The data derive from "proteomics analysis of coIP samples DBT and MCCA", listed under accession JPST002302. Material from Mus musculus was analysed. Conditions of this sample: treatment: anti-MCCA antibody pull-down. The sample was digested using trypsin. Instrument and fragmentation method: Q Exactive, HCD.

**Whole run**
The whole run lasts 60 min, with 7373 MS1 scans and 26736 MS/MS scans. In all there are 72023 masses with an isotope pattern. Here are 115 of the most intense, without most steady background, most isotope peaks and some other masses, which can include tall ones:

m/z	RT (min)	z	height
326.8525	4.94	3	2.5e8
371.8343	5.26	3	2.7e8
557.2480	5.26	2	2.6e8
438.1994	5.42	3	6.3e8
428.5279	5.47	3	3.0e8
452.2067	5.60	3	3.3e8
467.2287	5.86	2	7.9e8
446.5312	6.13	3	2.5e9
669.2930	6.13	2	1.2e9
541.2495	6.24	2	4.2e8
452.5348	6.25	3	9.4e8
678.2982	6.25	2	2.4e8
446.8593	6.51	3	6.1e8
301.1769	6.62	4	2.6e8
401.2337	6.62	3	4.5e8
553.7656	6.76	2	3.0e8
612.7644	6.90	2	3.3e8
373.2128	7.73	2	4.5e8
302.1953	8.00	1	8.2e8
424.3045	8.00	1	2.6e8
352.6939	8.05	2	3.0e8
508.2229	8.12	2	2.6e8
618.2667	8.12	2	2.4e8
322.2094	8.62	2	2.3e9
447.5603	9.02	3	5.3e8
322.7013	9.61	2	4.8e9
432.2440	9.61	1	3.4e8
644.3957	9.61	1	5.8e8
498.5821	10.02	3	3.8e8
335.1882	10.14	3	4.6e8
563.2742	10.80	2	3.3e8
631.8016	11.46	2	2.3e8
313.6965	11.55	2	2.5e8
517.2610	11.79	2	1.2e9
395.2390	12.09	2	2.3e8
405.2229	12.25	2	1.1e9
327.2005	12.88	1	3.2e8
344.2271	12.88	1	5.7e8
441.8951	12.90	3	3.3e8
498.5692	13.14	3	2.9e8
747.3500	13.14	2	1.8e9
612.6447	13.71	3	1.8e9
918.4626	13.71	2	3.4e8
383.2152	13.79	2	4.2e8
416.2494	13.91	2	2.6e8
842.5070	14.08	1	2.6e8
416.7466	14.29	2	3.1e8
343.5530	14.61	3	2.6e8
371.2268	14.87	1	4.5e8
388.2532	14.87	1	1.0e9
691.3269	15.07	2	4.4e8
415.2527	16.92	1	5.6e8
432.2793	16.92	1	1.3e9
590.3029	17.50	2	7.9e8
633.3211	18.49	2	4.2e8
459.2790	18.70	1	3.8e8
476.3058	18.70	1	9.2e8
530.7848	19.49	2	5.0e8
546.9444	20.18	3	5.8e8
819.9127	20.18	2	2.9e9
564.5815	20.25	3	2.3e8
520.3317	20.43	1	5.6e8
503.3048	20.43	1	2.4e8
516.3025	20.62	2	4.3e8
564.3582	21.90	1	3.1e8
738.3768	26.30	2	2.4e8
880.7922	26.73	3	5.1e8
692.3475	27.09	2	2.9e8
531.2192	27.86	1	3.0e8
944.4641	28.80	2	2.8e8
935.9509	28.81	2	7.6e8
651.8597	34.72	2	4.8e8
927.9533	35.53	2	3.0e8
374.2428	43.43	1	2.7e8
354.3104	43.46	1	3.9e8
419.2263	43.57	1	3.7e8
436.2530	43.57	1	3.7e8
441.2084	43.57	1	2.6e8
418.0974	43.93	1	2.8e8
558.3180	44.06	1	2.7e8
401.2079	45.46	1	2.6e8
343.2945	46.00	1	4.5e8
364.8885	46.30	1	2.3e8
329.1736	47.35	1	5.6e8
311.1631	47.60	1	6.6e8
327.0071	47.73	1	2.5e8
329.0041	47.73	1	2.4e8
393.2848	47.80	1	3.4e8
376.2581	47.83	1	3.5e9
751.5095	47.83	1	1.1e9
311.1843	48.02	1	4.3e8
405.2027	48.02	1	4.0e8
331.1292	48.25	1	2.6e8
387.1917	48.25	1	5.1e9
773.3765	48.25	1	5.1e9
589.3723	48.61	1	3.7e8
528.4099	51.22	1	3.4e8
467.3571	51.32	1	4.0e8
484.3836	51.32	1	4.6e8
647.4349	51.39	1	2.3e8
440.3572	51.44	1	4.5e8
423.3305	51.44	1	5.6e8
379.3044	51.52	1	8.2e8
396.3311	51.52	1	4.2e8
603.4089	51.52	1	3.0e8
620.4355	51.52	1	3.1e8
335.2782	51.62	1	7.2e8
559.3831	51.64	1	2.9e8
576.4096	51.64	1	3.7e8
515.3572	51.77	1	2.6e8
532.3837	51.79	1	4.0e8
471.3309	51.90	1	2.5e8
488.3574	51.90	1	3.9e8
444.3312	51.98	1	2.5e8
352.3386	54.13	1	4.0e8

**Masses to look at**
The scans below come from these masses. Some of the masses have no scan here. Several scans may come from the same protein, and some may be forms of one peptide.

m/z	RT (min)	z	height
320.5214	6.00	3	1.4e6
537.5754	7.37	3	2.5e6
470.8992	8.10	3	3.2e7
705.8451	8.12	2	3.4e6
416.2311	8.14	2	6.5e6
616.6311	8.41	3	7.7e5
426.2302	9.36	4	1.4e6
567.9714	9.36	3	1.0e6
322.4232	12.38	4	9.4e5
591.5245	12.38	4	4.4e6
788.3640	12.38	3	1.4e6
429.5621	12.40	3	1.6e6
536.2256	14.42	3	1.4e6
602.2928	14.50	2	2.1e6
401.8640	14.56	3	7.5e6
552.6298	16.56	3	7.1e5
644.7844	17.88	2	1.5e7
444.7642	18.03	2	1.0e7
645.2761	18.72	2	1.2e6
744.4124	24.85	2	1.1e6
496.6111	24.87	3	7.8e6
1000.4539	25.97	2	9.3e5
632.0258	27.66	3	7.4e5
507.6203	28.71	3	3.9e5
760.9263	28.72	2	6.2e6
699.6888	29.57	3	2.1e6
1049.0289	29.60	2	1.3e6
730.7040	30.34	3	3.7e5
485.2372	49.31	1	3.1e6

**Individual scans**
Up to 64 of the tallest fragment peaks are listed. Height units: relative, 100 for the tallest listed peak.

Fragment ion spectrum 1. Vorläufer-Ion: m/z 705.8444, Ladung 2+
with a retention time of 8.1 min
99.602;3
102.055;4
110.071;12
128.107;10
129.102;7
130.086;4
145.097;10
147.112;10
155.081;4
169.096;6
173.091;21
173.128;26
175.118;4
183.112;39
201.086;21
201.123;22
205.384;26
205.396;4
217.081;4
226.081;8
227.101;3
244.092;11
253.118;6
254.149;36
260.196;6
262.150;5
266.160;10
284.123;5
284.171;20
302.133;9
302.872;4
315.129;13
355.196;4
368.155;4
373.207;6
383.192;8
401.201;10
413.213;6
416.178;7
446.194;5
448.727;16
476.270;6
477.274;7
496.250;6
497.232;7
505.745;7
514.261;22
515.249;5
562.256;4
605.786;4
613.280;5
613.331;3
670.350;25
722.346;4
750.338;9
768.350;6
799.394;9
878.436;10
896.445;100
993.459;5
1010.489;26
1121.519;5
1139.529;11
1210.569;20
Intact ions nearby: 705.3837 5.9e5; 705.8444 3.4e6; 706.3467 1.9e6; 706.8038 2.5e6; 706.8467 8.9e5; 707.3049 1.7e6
Peaks accounted for: y8 at 896.445, b2-H2O at 183.112, b3-H2O at 254.149, a2 at 173.128, y9 at 1010.489, y6 at 670.350, y4 at 514.261, b2 at 201.123, internal TA at 173.091, internal AE at 201.086, y2 at 284.171, y11 at 1210.569, y8++ at 448.727, internal AEN at 315.129, imm H at 110.071, y10 at 1139.529, internal EN at 244.092, y8-H2O at 878.436, internal TA-CO at 145.097, y2-H2O at 266.160, y1 at 147.112, b4 at 401.201, y7 at 799.394, internal TAE at 302.133, internal EN-H2O at 226.081, b4-H2O at 383.192, internal TAEN at 416.178, y9++ at 505.745, b5-H2O at 497.232, y1-H2O at 129.102, y3 at 413.213, a4 at 373.207, y4-H2O at 496.250, b5 at 515.249, y9-NH3 at 993.459, internal PEGVTE at 613.280, y10-H2O at 1121.519, internal PEG at 284.123, imm E at 102.055, y1-NH3 at 130.086, y11++ at 605.786, internal TEH at 368.155, internal TA-H2O at 155.081, internal PE at 227.101, y5 at 613.331
Peptide: VTAENPEGVTEHK, near certain, 99%
Protein: Titin (Ttn, A2ASS6)

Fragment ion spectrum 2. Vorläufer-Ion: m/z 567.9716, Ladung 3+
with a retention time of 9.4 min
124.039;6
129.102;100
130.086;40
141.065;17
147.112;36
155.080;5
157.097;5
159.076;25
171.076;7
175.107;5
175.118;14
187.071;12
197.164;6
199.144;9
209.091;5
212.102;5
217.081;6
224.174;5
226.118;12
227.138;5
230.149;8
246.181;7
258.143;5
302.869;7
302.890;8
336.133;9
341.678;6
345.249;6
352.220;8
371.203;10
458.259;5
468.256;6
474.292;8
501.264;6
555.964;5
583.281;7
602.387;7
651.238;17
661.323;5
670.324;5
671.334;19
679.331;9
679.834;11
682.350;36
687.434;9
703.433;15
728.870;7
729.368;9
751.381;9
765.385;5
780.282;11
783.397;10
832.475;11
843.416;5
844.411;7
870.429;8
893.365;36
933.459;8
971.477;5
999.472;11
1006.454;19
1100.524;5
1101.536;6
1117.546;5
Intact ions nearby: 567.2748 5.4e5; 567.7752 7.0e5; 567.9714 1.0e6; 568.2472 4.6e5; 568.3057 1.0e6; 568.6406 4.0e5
Peaks accounted for: y1-H2O at 129.102, y1-NH3 at 130.086, y1 at 147.112, b6 at 682.350, y6 at 703.433, b4-NH3++ at 226.118, b9 at 999.472, y7 at 832.475, b12++ iso1 at 679.834, b7 at 783.397, b3 at 371.203, b13++ iso1 at 729.368, b12++ at 679.331, b8 at 870.429, y6++ at 352.220, y4 at 474.292, y5 at 602.387, b13++ at 728.870, y2 at 246.181, b10 iso1 at 1101.536, b6++ at 341.678, y3 at 345.249, b4 at 468.256, b10 at 1100.524, b12-H2O++ at 670.324, b7-H2O at 765.385, a9 at 971.477, internal TKEV at 458.259
Peptide: VDRPVDTSETKEVVK, near certain, 99%
Protein: Titin (Ttn, A2ASS6)

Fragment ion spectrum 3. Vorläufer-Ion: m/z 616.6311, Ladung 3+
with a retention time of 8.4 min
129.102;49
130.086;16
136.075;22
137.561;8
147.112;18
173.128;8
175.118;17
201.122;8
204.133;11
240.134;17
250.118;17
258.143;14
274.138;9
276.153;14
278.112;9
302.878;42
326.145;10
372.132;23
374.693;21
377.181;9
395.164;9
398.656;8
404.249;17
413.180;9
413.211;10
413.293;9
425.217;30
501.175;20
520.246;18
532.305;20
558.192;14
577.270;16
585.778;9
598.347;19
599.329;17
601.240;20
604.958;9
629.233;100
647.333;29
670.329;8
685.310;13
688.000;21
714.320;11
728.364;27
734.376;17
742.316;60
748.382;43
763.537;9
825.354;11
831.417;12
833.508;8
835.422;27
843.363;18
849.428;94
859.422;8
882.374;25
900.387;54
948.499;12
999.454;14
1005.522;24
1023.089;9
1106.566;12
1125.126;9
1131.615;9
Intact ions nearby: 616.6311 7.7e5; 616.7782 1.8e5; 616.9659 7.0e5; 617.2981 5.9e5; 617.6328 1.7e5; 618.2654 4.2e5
Peaks accounted for: b6 at 629.233, y7 at 849.428, b7 at 742.316, b9 at 900.387, y1-H2O at 129.102, y6 at 748.382, y7++ at 425.217, y5 at 647.333, b9-H2O at 882.374, y9 at 1005.522, b3 at 372.132, y6++ at 374.693, y4 at 532.305, b4 at 501.175, a6 at 601.240, y1 at 147.112, b8 at 843.363, y3 at 404.249, y1-NH3 at 130.086, b10 at 999.454, b5 at 558.192, y2 at 276.153, y2-H2O at 258.143, y8 at 948.499, y10 at 1106.566, y7-H2O at 831.417, b8-H2O at 825.354, a7 at 714.320, b8-H2O++ at 413.180, internal VT at 201.122, internal VT-CO at 173.128
Peptide: M[Oxidation]AH[Oxidation]EGALTGVTTDQKEK, likely, 75%
Protein: Titin (Ttn, A2ASS6), if the peptide is right

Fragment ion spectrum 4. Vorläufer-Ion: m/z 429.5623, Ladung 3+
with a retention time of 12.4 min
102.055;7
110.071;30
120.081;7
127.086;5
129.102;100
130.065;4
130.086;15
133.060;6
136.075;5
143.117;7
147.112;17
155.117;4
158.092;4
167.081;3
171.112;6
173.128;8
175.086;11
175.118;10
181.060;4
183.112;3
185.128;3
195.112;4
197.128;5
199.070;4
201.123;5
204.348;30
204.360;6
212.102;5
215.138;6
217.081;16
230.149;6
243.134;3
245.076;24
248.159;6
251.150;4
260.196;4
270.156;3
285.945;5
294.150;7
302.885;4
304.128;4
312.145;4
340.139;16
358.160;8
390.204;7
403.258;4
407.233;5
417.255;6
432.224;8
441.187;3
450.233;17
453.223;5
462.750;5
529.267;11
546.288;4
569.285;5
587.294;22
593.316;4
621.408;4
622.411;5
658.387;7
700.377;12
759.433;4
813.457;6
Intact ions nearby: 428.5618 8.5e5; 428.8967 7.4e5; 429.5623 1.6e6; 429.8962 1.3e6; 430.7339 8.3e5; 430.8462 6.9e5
Peaks accounted for: y1-H2O at 129.102, imm H at 110.071, y3 at 450.233, y1 at 147.112, y1-NH3 at 130.086, y8++ at 529.267, internal DEL at 358.160, y3-H2O at 432.224, imm E at 102.055, y6 at 813.457, b2 at 230.149, y2 at 248.159, b5-H2O at 569.285, y7-H2O++ at 462.750, y6++ at 407.233, internal LHW[Oxidation] at 453.223, y9++ at 593.316, internal HW[Oxidation]T at 441.187
Peptide: TKDELLHW[Oxidation]TK, very likely, 90%
Protein: Titin (Ttn, A2ASS6)

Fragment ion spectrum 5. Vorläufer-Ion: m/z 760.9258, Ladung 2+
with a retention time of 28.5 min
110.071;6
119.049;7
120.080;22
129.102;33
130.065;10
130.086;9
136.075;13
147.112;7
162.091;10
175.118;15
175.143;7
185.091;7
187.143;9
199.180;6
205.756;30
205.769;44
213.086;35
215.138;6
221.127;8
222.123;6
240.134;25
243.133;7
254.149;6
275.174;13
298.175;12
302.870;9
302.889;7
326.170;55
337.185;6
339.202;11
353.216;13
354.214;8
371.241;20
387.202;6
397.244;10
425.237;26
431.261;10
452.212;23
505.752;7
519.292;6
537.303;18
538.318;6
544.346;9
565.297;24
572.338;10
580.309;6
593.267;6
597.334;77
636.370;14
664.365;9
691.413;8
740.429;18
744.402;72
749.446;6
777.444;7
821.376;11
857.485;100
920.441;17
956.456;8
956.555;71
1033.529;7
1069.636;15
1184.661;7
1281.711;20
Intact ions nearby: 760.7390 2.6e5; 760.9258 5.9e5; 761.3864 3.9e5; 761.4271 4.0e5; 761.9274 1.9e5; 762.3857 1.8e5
Peaks accounted for: y7 at 857.485, y5 at 597.334, y6 at 744.402, y8 at 956.555, internal PDI at 326.170, internal PD at 213.086, internal PDIV at 425.237, b2 at 240.134, b5 at 565.297, b4 at 452.212, imm F at 120.080, y3 at 371.241, y11 at 1281.711, a5 at 537.303, y9 at 1069.636, y1 at 175.118, a6 at 636.370, b6 at 664.365, y3-NH3 at 354.214, y10 at 1184.661, b7 at 777.444, internal PD-CO at 185.091, b3 at 337.185, b2-H2O at 222.123, y5-NH3 at 580.309, internal PDIVL at 538.318
Peptide: [Gln->pyro-Glu]-QKPDIVLFPEPVR, near certain, 99%
Protein: Titin (Ttn, A2ASS6)

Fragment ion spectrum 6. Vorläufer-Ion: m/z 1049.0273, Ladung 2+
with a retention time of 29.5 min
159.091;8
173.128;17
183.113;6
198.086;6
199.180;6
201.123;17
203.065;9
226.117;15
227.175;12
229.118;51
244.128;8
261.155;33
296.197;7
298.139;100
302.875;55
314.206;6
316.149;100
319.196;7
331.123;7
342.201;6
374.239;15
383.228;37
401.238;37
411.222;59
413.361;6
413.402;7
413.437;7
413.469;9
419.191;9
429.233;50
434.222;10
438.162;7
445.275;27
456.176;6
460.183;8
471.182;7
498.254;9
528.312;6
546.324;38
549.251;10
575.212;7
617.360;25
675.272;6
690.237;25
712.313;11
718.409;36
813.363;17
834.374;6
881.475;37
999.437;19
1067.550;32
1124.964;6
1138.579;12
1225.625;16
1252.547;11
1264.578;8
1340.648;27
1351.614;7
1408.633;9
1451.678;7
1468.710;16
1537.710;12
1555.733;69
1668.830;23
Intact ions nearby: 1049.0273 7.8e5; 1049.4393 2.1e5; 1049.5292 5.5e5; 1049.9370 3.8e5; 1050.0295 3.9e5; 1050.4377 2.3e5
Peaks accounted for: b3 at 316.149, b3-H2O at 298.139, y14 at 1555.733, b4-H2O at 411.222, b2 at 229.118, b4 at 429.233, y5 at 546.324, y8 at 881.475, a4 at 401.238, y7 at 718.409, y2 at 261.155, y9 at 1067.550, y4 at 445.275, y12 at 1340.648, y6 at 617.360, y15 at 1668.830, a2 at 201.123, y11 at 1225.625, y13 at 1468.710, y3 at 374.239, internal II at 227.175, y14-H2O at 1537.710, y10 at 1138.579, internal DS at 203.065, internal DSAW at 460.183, imm W at 159.091, y2-NH3 at 244.128, y13-NH3 at 1451.678, internal SQD at 331.123, internal SII-H2O at 296.197, internal II-CO at 199.180, internal SII at 314.206, y5-H2O at 528.312
Peptide: IDSIISQDSAWYTATAINK, near certain, 99%
Protein: Titin (Ttn, A2ASS6)

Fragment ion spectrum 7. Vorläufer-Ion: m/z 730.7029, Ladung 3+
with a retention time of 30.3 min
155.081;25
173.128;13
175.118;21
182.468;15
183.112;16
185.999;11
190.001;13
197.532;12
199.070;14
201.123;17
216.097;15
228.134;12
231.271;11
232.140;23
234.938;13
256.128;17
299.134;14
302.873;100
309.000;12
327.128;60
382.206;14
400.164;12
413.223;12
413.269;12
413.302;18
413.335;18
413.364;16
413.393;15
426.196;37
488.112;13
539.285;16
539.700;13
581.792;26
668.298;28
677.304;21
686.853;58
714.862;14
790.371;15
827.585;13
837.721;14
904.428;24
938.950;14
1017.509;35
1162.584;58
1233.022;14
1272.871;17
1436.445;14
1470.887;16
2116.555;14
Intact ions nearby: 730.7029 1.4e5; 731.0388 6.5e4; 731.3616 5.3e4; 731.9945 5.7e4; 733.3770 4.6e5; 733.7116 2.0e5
Peaks accounted for: b3 at 327.128, y11 at 1162.584, b4 at 426.196, y6 at 668.298, y11++ at 581.792, y2 at 232.140, y1 at 175.118, b5 at 539.285, b2 at 199.070, a3 at 299.134, internal PGVQ at 382.206
Peptide: [Delta:H(2)C(2)]-DGQVISTSTLPGVQISFSDGR, toss-up, 40%
Protein: Titin (Ttn, A2ASS6), if the peptide is right

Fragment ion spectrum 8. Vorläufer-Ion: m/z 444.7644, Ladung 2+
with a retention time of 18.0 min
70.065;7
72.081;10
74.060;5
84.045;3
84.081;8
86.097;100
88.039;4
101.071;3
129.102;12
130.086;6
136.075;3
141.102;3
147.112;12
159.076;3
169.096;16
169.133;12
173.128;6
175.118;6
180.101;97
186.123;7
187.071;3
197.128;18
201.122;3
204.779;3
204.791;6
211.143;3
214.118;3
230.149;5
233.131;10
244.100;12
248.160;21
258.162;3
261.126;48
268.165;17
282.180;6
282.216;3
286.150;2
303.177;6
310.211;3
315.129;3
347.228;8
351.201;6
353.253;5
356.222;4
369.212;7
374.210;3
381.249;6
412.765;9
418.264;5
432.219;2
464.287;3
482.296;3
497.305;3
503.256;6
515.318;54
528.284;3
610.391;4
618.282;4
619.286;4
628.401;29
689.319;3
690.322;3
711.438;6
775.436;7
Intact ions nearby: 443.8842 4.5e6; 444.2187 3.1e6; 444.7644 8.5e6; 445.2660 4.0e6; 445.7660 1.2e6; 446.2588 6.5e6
Peaks accounted for: imm L/I at 86.097, y5 at 515.318, b2 at 261.126, y6 at 628.401, y2 at 248.160, b2-CH4SO at 197.128, internal PAV at 268.165, internal PA at 169.096, y1 at 147.112, y1-H2O at 129.102, a2 at 233.131, imm V at 72.081, parent-CH4SO++ at 412.765, y3 at 347.228, imm K-NH3 at 84.081, imm P at 70.065, y7 at 775.436, internal PAVT at 369.212, internal IPA at 282.180, y1-NH3 at 130.086, internal IPAV at 381.249, y7-CH4SO at 711.438, imm T at 74.060, y2-H2O at 230.149, y4 at 418.264, y6-H2O at 610.391, b3 at 374.210, y5++ at 258.162, b3-CH4SO at 310.211, internal PA-CO at 141.102, y5-H2O at 497.305, internal IP at 211.143, y4-NH3++ at 201.122
Peptide: LM[Oxidation]IPAVTK, near certain, 99%
Protein: Titin (Ttn, A2ASS6)
Another precursor seems to contribute: NVQDAIADAEQR, 3+, precursor 443.88. Ions: y1 at 175.118, b2 at 214.118, y2 at 303.177, y3 at 432.219, y4 at 503.256, y5 at 618.282, y6 at 689.319

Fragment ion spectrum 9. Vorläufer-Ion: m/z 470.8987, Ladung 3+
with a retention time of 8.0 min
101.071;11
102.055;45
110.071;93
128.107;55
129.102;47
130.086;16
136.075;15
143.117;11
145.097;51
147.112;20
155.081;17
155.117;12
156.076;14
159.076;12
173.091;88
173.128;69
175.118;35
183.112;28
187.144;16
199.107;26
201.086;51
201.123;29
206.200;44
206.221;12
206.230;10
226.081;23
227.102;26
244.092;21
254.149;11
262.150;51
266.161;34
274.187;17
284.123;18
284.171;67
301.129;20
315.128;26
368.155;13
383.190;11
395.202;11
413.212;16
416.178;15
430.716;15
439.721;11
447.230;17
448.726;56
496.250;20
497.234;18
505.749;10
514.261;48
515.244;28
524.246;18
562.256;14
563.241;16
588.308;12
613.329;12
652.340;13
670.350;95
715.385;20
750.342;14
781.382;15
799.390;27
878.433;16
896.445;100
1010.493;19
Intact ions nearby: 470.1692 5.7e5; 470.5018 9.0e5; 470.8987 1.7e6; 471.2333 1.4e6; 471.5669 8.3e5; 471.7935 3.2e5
Same neutral mass as scan 1, at another charge and at about the same time. Recurring here: that scan's y4, y5, y6, y7, y8, y8++, y9 and y9++.
Peaks accounted for: y8 at 896.445, y6 at 670.350, imm H at 110.071, internal TA at 173.091, a2 at 173.128, y2 at 284.171, y8++ at 448.726, internal AE at 201.086, internal TA-CO at 145.097, y4 at 514.261, y1-H2O at 129.102, imm E at 102.055, y2-H2O at 266.161, b2 at 201.123, b2-H2O at 183.112, b5 at 515.244, y7 at 799.390, internal PE at 227.102, internal AEN at 315.128, internal PE-CO at 199.107, internal EN-H2O at 226.081, internal EN at 244.092, y1 at 147.112, y4-H2O at 496.250, y9 at 1010.493, internal PEG at 284.123, b5-H2O at 497.234, internal TA-H2O at 155.081, y3 at 413.212, y8-H2O at 878.433, y1-NH3 at 130.086, y7-H2O at 781.382, internal TAEN at 416.178, y6-H2O at 652.340, internal TEH at 368.155, y5 at 613.329, y3-H2O at 395.202, b3-H2O at 254.149, y8-H2O++ at 439.721, b4-H2O at 383.190, y9++ at 505.749
Peptide: VTAENPEGVTEHK, near certain, 99%
Protein: Titin (Ttn, A2ASS6)

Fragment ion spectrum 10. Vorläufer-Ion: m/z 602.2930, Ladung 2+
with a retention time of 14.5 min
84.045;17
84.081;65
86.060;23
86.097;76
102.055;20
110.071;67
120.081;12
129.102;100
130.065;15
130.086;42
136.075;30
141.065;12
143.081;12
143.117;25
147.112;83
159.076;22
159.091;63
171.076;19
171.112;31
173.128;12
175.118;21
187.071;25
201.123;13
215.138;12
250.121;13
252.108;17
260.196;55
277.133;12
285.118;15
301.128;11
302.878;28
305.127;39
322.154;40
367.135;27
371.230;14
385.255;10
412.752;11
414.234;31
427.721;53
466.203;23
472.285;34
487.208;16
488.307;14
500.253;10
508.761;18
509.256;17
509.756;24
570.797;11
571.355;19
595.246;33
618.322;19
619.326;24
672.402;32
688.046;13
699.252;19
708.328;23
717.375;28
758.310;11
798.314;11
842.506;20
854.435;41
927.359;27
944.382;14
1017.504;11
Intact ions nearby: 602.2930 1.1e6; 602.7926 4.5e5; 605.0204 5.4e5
Peaks accounted for: y1-H2O at 129.102, y1 at 147.112, imm L/I at 86.097, imm H at 110.071, imm K-NH3 at 84.081, imm W at 159.091, y2 at 260.196, y7++ at 427.721, y1-NH3 at 130.086, y7 at 854.435, a2 at 322.154, imm Y at 136.075, y6 at 717.375, internal HND at 367.135, b7-NH3 at 927.359, internal HNDV at 466.203, imm E at 102.055, b5-NH3 at 699.252, internal HN at 252.108, y8++ at 509.256, imm E-H2O at 84.045, b3 at 487.208, y4 at 488.307, y3-H2O at 371.230, b7 at 944.382, y8 at 1017.504, b6-NH3 at 798.314, b4++ at 301.128, y8-H2O++ at 500.253
Peptide: WYHNDVELK, near certain, 99%
Protein: Titin (Ttn, A2ASS6)

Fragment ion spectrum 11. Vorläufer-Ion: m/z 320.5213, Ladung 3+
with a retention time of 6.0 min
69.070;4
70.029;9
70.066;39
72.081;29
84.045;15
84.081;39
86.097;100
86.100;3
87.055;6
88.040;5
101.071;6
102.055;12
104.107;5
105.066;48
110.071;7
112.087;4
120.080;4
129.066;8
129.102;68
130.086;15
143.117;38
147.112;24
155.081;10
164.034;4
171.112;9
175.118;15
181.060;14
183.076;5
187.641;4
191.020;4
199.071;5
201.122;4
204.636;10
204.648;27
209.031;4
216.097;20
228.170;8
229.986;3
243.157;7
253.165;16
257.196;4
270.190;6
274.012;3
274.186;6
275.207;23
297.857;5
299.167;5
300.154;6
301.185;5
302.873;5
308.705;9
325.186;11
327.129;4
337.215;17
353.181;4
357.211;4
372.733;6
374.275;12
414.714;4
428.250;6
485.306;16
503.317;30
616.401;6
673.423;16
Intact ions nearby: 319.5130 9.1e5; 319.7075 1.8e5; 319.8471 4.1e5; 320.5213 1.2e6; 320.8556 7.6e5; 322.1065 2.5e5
Peaks accounted for: imm L/I at 86.097, y1-H2O at 129.102, imm K-NH3 at 84.081, internal GI-CO at 143.117, y4 at 503.317, imm V at 72.081, y1 at 147.112, y2 at 275.207, b2 at 216.097, y6++ at 337.215, y4-H2O at 485.306, y6 at 673.423, imm E-H2O at 84.045, y1-NH3 at 130.086, y3 at 374.275, imm E at 102.055, internal GI at 171.112, y5++ at 308.705, internal AG at 129.066, internal VK at 228.170, y4-H2O++ at 243.157, y5 at 616.401, imm Q at 101.071, internal GIE at 300.154, y7++ at 372.733, y8-NH3++ at 428.250, b2-NH3 at 199.071, y2-H2O at 257.196, b4-NH3 at 327.129, y3++ at 187.641, internal EVK at 357.211
Peptide: SQAGIEVKK, near certain, 99%
Protein: Titin (Ttn, A2ASS6)

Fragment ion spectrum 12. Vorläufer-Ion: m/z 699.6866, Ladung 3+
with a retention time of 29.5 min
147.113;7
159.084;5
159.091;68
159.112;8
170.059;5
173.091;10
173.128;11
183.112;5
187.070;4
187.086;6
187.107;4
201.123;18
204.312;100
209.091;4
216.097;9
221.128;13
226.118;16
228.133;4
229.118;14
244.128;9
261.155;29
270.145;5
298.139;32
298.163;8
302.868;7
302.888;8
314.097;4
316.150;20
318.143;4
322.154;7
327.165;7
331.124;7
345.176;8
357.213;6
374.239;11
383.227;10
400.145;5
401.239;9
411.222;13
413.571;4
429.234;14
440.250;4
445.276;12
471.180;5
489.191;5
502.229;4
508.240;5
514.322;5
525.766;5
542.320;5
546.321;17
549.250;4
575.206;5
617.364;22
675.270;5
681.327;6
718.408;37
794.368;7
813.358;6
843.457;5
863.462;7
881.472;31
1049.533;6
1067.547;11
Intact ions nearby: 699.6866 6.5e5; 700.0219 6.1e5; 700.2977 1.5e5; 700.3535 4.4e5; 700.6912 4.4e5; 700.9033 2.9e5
Same neutral mass as scan 6, in a different charge state and at about the same time. Recurring here: scan 6's y2, y3, y4, y5, y6, y7, y8 and y9.
Peaks accounted for: imm W at 159.091, y7 at 718.408, b3-H2O at 298.139, y8 at 881.472, y2 at 261.155, y6 at 617.364, b3 at 316.150, a2 at 201.123, y5 at 546.321, b2 at 229.118, b4 at 429.234, b4-H2O at 411.222, y4 at 445.276, y3 at 374.239, y9 at 1067.547, internal TA at 173.091, internal SQ at 216.097, y2-NH3 at 244.128, a4 at 401.239, internal TATA at 345.176, y1 at 147.113, y8-H2O at 863.462, internal SQD at 331.124, y9-H2O at 1049.533, y3-NH3 at 357.213, a5 at 514.322, y9-NH3++ at 525.766, b5 at 542.320, internal IN at 228.133
Peptide: IDSIISQDSAWYTATAINK, near certain, 99%
Protein: Titin (Ttn, A2ASS6)

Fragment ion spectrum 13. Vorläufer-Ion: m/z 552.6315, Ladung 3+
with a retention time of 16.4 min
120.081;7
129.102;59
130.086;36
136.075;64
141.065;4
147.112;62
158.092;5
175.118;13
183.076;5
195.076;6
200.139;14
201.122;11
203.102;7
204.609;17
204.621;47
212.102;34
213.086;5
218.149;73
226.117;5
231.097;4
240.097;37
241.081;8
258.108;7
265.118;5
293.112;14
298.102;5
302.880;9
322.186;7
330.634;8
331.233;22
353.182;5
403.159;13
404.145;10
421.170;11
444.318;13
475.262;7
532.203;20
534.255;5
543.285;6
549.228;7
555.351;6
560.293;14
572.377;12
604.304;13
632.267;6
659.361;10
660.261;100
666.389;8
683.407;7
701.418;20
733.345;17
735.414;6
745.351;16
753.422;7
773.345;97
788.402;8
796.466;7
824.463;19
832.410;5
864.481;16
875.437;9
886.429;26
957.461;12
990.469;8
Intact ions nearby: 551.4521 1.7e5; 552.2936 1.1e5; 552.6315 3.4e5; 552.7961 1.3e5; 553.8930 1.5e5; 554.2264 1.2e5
Peaks accounted for: y8-NH3 at 886.429, b8 at 824.463, y6 at 733.345, y1 at 175.118, y5 at 604.304, b6 at 666.389, y9 at 990.469, b7 at 753.422, a8 at 796.466, b2-NH3++ at 120.081, y4 at 475.262, b7-H2O at 735.414, y10-H2O++ at 543.285, y7 at 832.410, y1-NH3 at 158.092
Peptide: VREPAISAVEQ[Deamidated]TAQR, likely, 80%
Protein: Titin (Ttn, A2ASS6), if the peptide is right

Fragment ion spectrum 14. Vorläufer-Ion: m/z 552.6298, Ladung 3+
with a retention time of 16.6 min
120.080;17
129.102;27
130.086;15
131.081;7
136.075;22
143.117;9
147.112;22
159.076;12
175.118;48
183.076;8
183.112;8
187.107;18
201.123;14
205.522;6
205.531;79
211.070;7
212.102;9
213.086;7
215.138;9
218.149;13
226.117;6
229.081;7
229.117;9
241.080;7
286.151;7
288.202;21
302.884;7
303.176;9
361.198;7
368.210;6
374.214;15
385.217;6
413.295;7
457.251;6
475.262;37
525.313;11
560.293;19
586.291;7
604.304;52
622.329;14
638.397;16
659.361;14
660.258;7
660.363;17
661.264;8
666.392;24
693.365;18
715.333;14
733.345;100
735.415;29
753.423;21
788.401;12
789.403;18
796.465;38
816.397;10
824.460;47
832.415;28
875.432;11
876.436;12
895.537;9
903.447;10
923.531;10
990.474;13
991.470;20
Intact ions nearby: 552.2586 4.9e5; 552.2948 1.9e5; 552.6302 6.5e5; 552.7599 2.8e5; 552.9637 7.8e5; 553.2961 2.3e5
Peaks accounted for: y6 at 733.345, y5 at 604.304, y1 at 175.118, b8 at 824.460, a8 at 796.465, y4 at 475.262, b7-H2O at 735.415, y7 at 832.415, b6 at 666.392, b7 at 753.423, b2-NH3++ at 120.080, a6 at 638.397, y3 at 374.214, y6-H2O at 715.333, internal IS at 201.123, y9 at 990.474, internal SA at 159.076, y8 at 903.447, b9 at 923.531, internal VE at 229.117, y2 at 303.176, a9 at 895.537, internal IS-H2O at 183.112, y2-NH3 at 286.151, internal SA-CO at 131.081, y5-H2O at 586.291, b3 at 385.217, y4-H2O at 457.251, b7-H2O++ at 368.210
Peptide: VREPAISAVEQ[Deamidated]TAQR, near certain, 99%
Protein: Titin (Ttn, A2ASS6)

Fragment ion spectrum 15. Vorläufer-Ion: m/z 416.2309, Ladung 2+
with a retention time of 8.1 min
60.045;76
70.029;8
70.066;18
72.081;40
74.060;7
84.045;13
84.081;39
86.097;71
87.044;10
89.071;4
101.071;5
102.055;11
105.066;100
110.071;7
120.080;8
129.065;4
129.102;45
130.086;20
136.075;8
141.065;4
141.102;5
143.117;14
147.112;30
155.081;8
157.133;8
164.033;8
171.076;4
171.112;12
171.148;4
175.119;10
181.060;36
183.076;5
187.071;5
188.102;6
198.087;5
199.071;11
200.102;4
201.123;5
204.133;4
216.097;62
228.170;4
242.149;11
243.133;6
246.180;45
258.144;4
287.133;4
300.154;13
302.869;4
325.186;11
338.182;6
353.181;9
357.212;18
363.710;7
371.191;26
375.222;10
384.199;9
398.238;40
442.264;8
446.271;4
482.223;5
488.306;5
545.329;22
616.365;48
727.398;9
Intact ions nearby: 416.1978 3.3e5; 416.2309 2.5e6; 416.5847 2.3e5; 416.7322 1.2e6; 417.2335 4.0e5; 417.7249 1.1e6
Relative to scan 11, this peptide measures about 128.09 Da lighter. The peaks in common include scan 11's b2 and y1. Shifted by that mass: scan 11's y3 to 246.180 (y2 here), y4 to 375.222 (y3 here), y5 to 488.306 (y4 here), y6 to 545.329 (y5 here).
Peaks accounted for: a1 at 60.045, imm L/I at 86.097, b2 at 216.097, y6 at 616.365, y1-H2O at 129.102, y2 at 246.180, imm V at 72.081, imm K-NH3 at 84.081, y1 at 147.112, internal AGIE at 371.191, y5 at 545.329, y1-NH3 at 130.086, y3-H2O at 357.212, internal GI-CO at 143.117, internal GIE at 300.154, imm E-H2O at 84.045, internal GI at 171.112, internal AGI at 242.149, b2-NH3 at 199.071, imm E at 102.055, y3 at 375.222, y7-NH3 at 727.398, y7-H2O++ at 363.710, a2 at 188.102, internal IE at 243.133, b2-H2O at 198.087, imm Q at 101.071, y4 at 488.306, y2-H2O at 228.170, b3 at 287.133, internal AG at 129.065, internal QA at 200.102
Peptide: SQAGIEVK, near certain, 99%
Protein: Titin (Ttn, A2ASS6)

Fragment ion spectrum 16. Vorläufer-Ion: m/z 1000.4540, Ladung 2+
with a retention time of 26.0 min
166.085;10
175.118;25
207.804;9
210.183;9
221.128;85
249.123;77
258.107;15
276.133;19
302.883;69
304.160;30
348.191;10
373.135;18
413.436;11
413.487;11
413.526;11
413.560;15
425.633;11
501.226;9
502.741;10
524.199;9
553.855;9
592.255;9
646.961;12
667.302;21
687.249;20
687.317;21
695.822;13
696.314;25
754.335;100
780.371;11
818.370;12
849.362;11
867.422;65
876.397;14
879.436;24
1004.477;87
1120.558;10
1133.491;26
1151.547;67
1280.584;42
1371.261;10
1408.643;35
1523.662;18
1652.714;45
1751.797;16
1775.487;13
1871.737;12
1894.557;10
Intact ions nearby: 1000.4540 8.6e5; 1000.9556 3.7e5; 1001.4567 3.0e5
Peaks accounted for: y6 at 754.335, y8 at 1004.477, a2 at 221.128, b2 at 249.123, y9 at 1151.547, y7 at 867.422, y13 at 1652.714, y10 at 1280.584, y11 at 1408.643, y2 at 304.160, b9 at 1133.491, y1 at 175.118, y11-NH3++ at 696.314, y5 at 667.302, y12 at 1523.662, internal EDQ at 373.135, y14 at 1751.797, internal QE at 258.107, y14++ at 876.397, y11-H2O++ at 695.822, b7 at 849.362, y8++ at 502.741, b3 at 348.191, b5 at 592.255
Peptide: TFVEDQEFHISSFEER, near certain, 99%
Protein: Titin (Ttn, A2ASS6)

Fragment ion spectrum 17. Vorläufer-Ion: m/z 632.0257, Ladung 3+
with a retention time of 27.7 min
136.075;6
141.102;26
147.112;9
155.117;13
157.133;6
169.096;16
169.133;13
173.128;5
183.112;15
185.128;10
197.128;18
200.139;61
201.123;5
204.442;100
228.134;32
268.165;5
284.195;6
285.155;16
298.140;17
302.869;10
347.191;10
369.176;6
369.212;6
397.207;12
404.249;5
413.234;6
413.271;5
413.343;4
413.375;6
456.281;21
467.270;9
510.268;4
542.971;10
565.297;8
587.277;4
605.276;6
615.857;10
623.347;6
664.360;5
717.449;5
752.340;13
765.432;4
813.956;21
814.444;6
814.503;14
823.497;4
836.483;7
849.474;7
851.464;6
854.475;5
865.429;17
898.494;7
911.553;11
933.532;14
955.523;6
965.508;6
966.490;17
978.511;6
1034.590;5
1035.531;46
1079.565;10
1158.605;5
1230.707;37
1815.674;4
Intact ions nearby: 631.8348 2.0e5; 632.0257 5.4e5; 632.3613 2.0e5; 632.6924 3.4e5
Peaks accounted for: no ion series assigned
Peptide: unidentified

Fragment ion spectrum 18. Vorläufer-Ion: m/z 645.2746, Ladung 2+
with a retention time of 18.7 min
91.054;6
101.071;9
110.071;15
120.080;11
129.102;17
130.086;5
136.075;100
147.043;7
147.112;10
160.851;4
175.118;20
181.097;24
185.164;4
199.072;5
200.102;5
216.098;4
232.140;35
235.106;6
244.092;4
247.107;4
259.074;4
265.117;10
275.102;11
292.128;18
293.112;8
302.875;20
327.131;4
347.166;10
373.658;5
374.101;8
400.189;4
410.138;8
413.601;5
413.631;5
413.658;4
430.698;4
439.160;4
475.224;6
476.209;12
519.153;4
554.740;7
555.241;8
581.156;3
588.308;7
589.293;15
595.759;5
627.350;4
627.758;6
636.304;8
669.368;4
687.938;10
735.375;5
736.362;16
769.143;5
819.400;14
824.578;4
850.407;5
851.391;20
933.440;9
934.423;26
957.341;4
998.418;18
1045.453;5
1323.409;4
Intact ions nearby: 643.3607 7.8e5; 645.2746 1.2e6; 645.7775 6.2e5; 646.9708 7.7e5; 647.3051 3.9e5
Peaks accounted for: imm Y at 136.075, y2 at 232.140, y8-CH4SO at 934.423, y1 at 175.118, y7 at 851.391, b2 at 292.128, y8 at 998.418, y6 at 736.362, y5 at 589.293, y4 at 476.209, imm F at 120.080, b2-NH3 at 275.102, y3 at 347.166, imm Q at 101.071, y9-H2O++ iso1 at 555.241, internal M[Oxidation]DF at 410.138, y9-H2O++ at 554.740, b3 at 439.160
Peptide: YQM[Oxidation]DFLQ[Deamidated]DGR, very likely, 95%
Protein: Titin (Ttn, A2ASS6)

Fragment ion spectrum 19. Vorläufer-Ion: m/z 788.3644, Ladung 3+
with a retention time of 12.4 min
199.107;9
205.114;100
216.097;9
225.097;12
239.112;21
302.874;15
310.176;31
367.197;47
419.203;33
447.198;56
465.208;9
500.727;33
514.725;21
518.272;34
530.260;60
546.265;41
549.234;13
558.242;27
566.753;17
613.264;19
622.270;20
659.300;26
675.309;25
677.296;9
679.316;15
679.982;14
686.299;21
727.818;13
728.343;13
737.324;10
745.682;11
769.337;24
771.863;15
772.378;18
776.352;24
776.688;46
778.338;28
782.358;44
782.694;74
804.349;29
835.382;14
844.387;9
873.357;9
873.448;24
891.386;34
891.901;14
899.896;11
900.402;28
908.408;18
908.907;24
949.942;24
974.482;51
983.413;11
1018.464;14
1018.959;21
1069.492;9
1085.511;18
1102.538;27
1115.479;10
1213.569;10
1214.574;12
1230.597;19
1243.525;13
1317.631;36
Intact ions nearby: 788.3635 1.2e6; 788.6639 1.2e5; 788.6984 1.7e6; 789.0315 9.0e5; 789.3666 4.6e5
Peaks accounted for: parent-NH3+++ at 782.694, y4 at 530.260, b4-H2O at 447.198, y8 at 974.482, y3 at 367.197, parent-H2O+++ at 782.358, b5-H2O at 546.265, y11 at 1317.631, b8-H2O at 891.386, y2 at 310.176, b7-H2O at 804.349, y15++ at 900.402, b10-H2O++ at 558.242, y9 at 1102.538, y5 at 659.300, b6-H2O at 675.309, b16-NH3++ at 908.907, y16++ at 949.942, b12-H2O++ at 686.299, b9-H2O++ at 514.725, internal TH at 239.112, y17++ iso1 at 1018.959, b11-H2O++ at 622.270, y10 at 1230.597, b16-H2O++ at 908.408, y9-NH3 at 1085.511, y17+++ at 679.316, y15-NH3++ at 891.901, y17++ at 1018.464, b11-H2O at 1243.525, y10-NH3 iso1 at 1214.574, internal SH at 225.097, b10-H2O at 1115.479, y10-NH3 at 1213.569, internal SQ at 216.097, a2 at 199.107, b4 at 465.208, b15-NH3++ at 844.387
Peptide: EPTHVEESHSQQTTLEYGYK, near certain, 99%
Protein: Titin (Ttn, A2ASS6)

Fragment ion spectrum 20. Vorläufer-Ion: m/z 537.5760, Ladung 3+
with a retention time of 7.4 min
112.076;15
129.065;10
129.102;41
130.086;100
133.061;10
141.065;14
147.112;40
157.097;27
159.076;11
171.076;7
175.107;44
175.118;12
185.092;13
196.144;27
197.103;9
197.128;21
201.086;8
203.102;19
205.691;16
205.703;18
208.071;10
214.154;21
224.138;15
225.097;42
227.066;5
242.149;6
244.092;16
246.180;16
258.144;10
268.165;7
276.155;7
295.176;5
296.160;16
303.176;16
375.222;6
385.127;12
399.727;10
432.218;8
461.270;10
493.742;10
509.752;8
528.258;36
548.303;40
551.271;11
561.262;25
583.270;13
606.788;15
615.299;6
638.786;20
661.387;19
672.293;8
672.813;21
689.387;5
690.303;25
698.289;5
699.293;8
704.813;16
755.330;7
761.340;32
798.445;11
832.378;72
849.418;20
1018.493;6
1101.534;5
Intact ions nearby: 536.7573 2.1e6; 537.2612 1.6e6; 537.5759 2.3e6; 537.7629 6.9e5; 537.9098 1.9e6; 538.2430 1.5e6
Peaks accounted for: y1-NH3 at 130.086, a2 at 175.107, y1-H2O at 129.102, y5 at 548.303, y1 at 147.112, y12-CH4SO++ at 672.813, y11-NH3++ at 638.786, b2 at 203.102, y6 at 661.387, y12++ at 704.813, y2 at 246.180, b2-H2O at 185.092, y10++ at 583.270, y7 at 798.445, y10-CH4SO++ at 551.271, y7++ at 399.727, y4 at 461.270, y9++ at 509.752, y13++ at 755.330, y9 at 1018.493, y10-CH4SO at 1101.534
Peptide: TTDQM[Oxidation]GM[Dioxidation]HISSQVK, very likely, 90%
Protein: Titin (Ttn, A2ASS6)

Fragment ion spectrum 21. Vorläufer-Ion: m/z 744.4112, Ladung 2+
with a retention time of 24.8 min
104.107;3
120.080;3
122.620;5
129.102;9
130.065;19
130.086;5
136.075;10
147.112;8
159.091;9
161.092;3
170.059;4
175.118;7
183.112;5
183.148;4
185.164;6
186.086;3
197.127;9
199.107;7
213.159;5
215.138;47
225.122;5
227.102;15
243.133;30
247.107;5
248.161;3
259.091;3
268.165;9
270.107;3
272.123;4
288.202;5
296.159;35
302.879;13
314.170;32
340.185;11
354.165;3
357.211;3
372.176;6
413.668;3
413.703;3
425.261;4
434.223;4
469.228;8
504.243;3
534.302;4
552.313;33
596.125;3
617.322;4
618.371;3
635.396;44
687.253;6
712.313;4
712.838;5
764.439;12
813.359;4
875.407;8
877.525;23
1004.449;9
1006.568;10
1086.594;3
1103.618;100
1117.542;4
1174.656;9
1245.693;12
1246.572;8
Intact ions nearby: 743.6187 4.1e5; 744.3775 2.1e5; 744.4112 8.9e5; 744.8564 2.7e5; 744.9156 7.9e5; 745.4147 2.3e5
Peaks accounted for: y9 at 1103.618, a2 at 215.138, y5 at 635.396, b3-H2O at 296.159, y9++ at 552.313, b3 at 314.170, b2 at 243.133, y7 at 877.525, internal PE at 227.102, y6 at 764.439, y11 at 1245.693, internal PEL at 340.185, y8 at 1006.568, y10 at 1174.656, internal PELE at 469.228, y1 at 175.118, internal PE-CO at 199.107, internal ELE at 372.176, y2 at 288.202, b2-H2O at 225.122, y3 at 425.261, y9-NH3 at 1086.594, internal ELE-H2O at 354.165, y5-NH3 at 618.371
Peptide: EIAAPELEPLHLR, near certain, 99%
Protein: Titin (Ttn, A2ASS6)

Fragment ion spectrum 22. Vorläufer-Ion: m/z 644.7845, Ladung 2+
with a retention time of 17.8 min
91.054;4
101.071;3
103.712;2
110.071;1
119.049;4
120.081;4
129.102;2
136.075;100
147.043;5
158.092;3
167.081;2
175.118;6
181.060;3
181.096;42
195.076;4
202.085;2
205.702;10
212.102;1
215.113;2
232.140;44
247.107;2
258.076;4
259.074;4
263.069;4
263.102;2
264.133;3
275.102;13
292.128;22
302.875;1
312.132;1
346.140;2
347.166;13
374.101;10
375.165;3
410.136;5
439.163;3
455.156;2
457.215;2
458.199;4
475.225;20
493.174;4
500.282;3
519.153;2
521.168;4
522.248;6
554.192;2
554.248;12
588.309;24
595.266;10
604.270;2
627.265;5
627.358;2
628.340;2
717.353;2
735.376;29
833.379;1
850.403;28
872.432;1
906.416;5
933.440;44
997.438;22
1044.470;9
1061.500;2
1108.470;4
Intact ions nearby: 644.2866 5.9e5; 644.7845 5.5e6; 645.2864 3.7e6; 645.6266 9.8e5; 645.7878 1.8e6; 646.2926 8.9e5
Against scan 18, this peptide measures about 0.98 Da lighter. Recurring here: that scan's b2, b3, y1, y2 and y3. Shifted by that mass: scan 18's y4 to 475.225, y5 to 588.309, y6 to 735.376, y7 to 850.403, y8 to 997.438.
Peaks accounted for: imm Y at 136.075, y2 at 232.140, y8-CH4SO at 933.440, y6 at 735.376, y7 at 850.403, y5 at 588.309, y8 at 997.438, b2 at 292.128, y4 at 475.225, y3 at 347.166, b2-NH3 at 275.102, y9-H2O++ at 554.248, y1 at 175.118, internal M[Oxidation]DF at 410.136, y4-NH3 at 458.199, imm F at 120.081, internal M[Oxidation]D at 263.069, y9-NH3 at 1108.470, b3-CH4SO at 375.165, imm Q at 101.071, y1-NH3 at 158.092, b3 at 439.163, a2 at 264.133, y4-H2O at 457.215, b4 at 554.192, y2-NH3 at 215.113, y9-CH4SO at 1061.500, internal DF at 263.102, y7-NH3 at 833.379
Peptide: YQM[Oxidation]DFLQDGR, near certain, 99%
Protein: Titin (Ttn, A2ASS6)

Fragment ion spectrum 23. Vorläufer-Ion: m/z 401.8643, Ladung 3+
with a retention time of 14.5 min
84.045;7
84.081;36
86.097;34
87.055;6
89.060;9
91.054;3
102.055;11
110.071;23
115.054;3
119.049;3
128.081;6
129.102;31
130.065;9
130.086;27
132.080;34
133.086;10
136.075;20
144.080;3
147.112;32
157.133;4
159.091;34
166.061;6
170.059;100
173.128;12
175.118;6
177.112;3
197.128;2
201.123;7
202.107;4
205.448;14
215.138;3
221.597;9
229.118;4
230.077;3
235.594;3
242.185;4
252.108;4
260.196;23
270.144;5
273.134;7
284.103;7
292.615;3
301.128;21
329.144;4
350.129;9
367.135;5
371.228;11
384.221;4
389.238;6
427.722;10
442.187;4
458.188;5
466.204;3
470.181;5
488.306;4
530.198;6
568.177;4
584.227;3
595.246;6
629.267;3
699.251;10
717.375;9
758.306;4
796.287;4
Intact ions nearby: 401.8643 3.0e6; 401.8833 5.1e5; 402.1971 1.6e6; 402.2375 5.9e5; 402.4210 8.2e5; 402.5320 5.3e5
Same neutral mass as scan 10, at another charge and at about the same time. Recurring here: scan 10's b4++, y1, y2, y4, y6 and y7++.
Peaks accounted for: imm K-NH3 at 84.081, imm L/I at 86.097, imm W at 159.091, y1 at 147.112, y1-H2O at 129.102, y1-NH3 at 130.086, y2 at 260.196, imm H at 110.071, b4++ at 301.128, imm Y at 136.075, y3-H2O at 371.228, imm E at 102.055, y7++ at 427.722, b5-NH3 at 699.251, b5-NH3++ at 350.129, y6 at 717.375, imm E-H2O at 84.045, y3 at 389.238, internal YHND at 530.198, imm N at 87.055, internal HND at 367.135, internal NDVE at 458.188, y2-H2O at 242.185, internal NDV at 329.144, y4 at 488.306, b4-NH3++ at 292.615, internal HNDV at 466.204, b4-NH3 at 584.227
Peptide: WYHNDVELK, near certain, 99%
Protein: Titin (Ttn, A2ASS6)

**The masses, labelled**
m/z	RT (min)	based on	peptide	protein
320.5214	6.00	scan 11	SQAGIEVKK	Ttn
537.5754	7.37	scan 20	TTDQM[Oxidation]GM[Dioxidation]HISSQVK	Ttn
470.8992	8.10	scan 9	VTAENPEGVTEHK	Ttn
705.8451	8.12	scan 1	VTAENPEGVTEHK	Ttn
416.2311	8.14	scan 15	SQAGIEVK	Ttn
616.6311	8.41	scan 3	M[Oxidation]AH[Oxidation]EGALTGVTTDQKEK (uncertain)	Ttn, if the peptide is right
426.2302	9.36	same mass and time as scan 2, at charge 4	VDRPVDTSETKEVVK	Ttn
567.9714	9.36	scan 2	VDRPVDTSETKEVVK	Ttn
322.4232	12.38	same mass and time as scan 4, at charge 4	TKDELLHW[Oxidation]TK	Ttn
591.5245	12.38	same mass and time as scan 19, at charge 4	EPTHVEESHSQQTTLEYGYK	Ttn
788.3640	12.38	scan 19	EPTHVEESHSQQTTLEYGYK	Ttn
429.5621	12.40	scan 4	TKDELLHW[Oxidation]TK	Ttn
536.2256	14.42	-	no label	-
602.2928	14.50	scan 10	WYHNDVELK	Ttn
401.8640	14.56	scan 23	WYHNDVELK	Ttn
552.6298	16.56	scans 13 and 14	VREPAISAVEQ[Deamidated]TAQR	Ttn
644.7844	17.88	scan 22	YQM[Oxidation]DFLQDGR	Ttn
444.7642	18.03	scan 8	LM[Oxidation]IPAVTK	Ttn
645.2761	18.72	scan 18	YQM[Oxidation]DFLQ[Deamidated]DGR	Ttn
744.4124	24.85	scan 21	EIAAPELEPLHLR	Ttn
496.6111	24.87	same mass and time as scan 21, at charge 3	EIAAPELEPLHLR	Ttn
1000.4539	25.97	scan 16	TFVEDQEFHISSFEER	Ttn
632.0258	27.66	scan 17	no label	-
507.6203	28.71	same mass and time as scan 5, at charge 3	[Gln->pyro-Glu]-QKPDIVLFPEPVR	Ttn
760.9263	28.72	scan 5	[Gln->pyro-Glu]-QKPDIVLFPEPVR	Ttn
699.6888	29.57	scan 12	IDSIISQDSAWYTATAINK	Ttn
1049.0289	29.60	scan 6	IDSIISQDSAWYTATAINK	Ttn
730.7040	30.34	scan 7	[Delta:H(2)C(2)]-DGQVISTSTLPGVQISFSDGR (only a guess)	Ttn, if the peptide is right
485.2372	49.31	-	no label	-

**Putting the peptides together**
- Scans 1, 2, 4, 5, 6, 8, 9, 10, 11, 12, 14, 15, 16, 18, 19, 20, 21, 22 and 23: 15 peptides of Titin (Ttn, A2ASS6). These scans cover residues 65-72, 437-451, 720-739, 780-793, 895-903, 1240-1255, 1339-1348, 1623-1641, 1677-1689, 1845-1857, 1918-1930, 1970-1984, 2040-2049 and 2305-2313 of its 35213 residues. Scans 3, 7 and 13 may belong here too.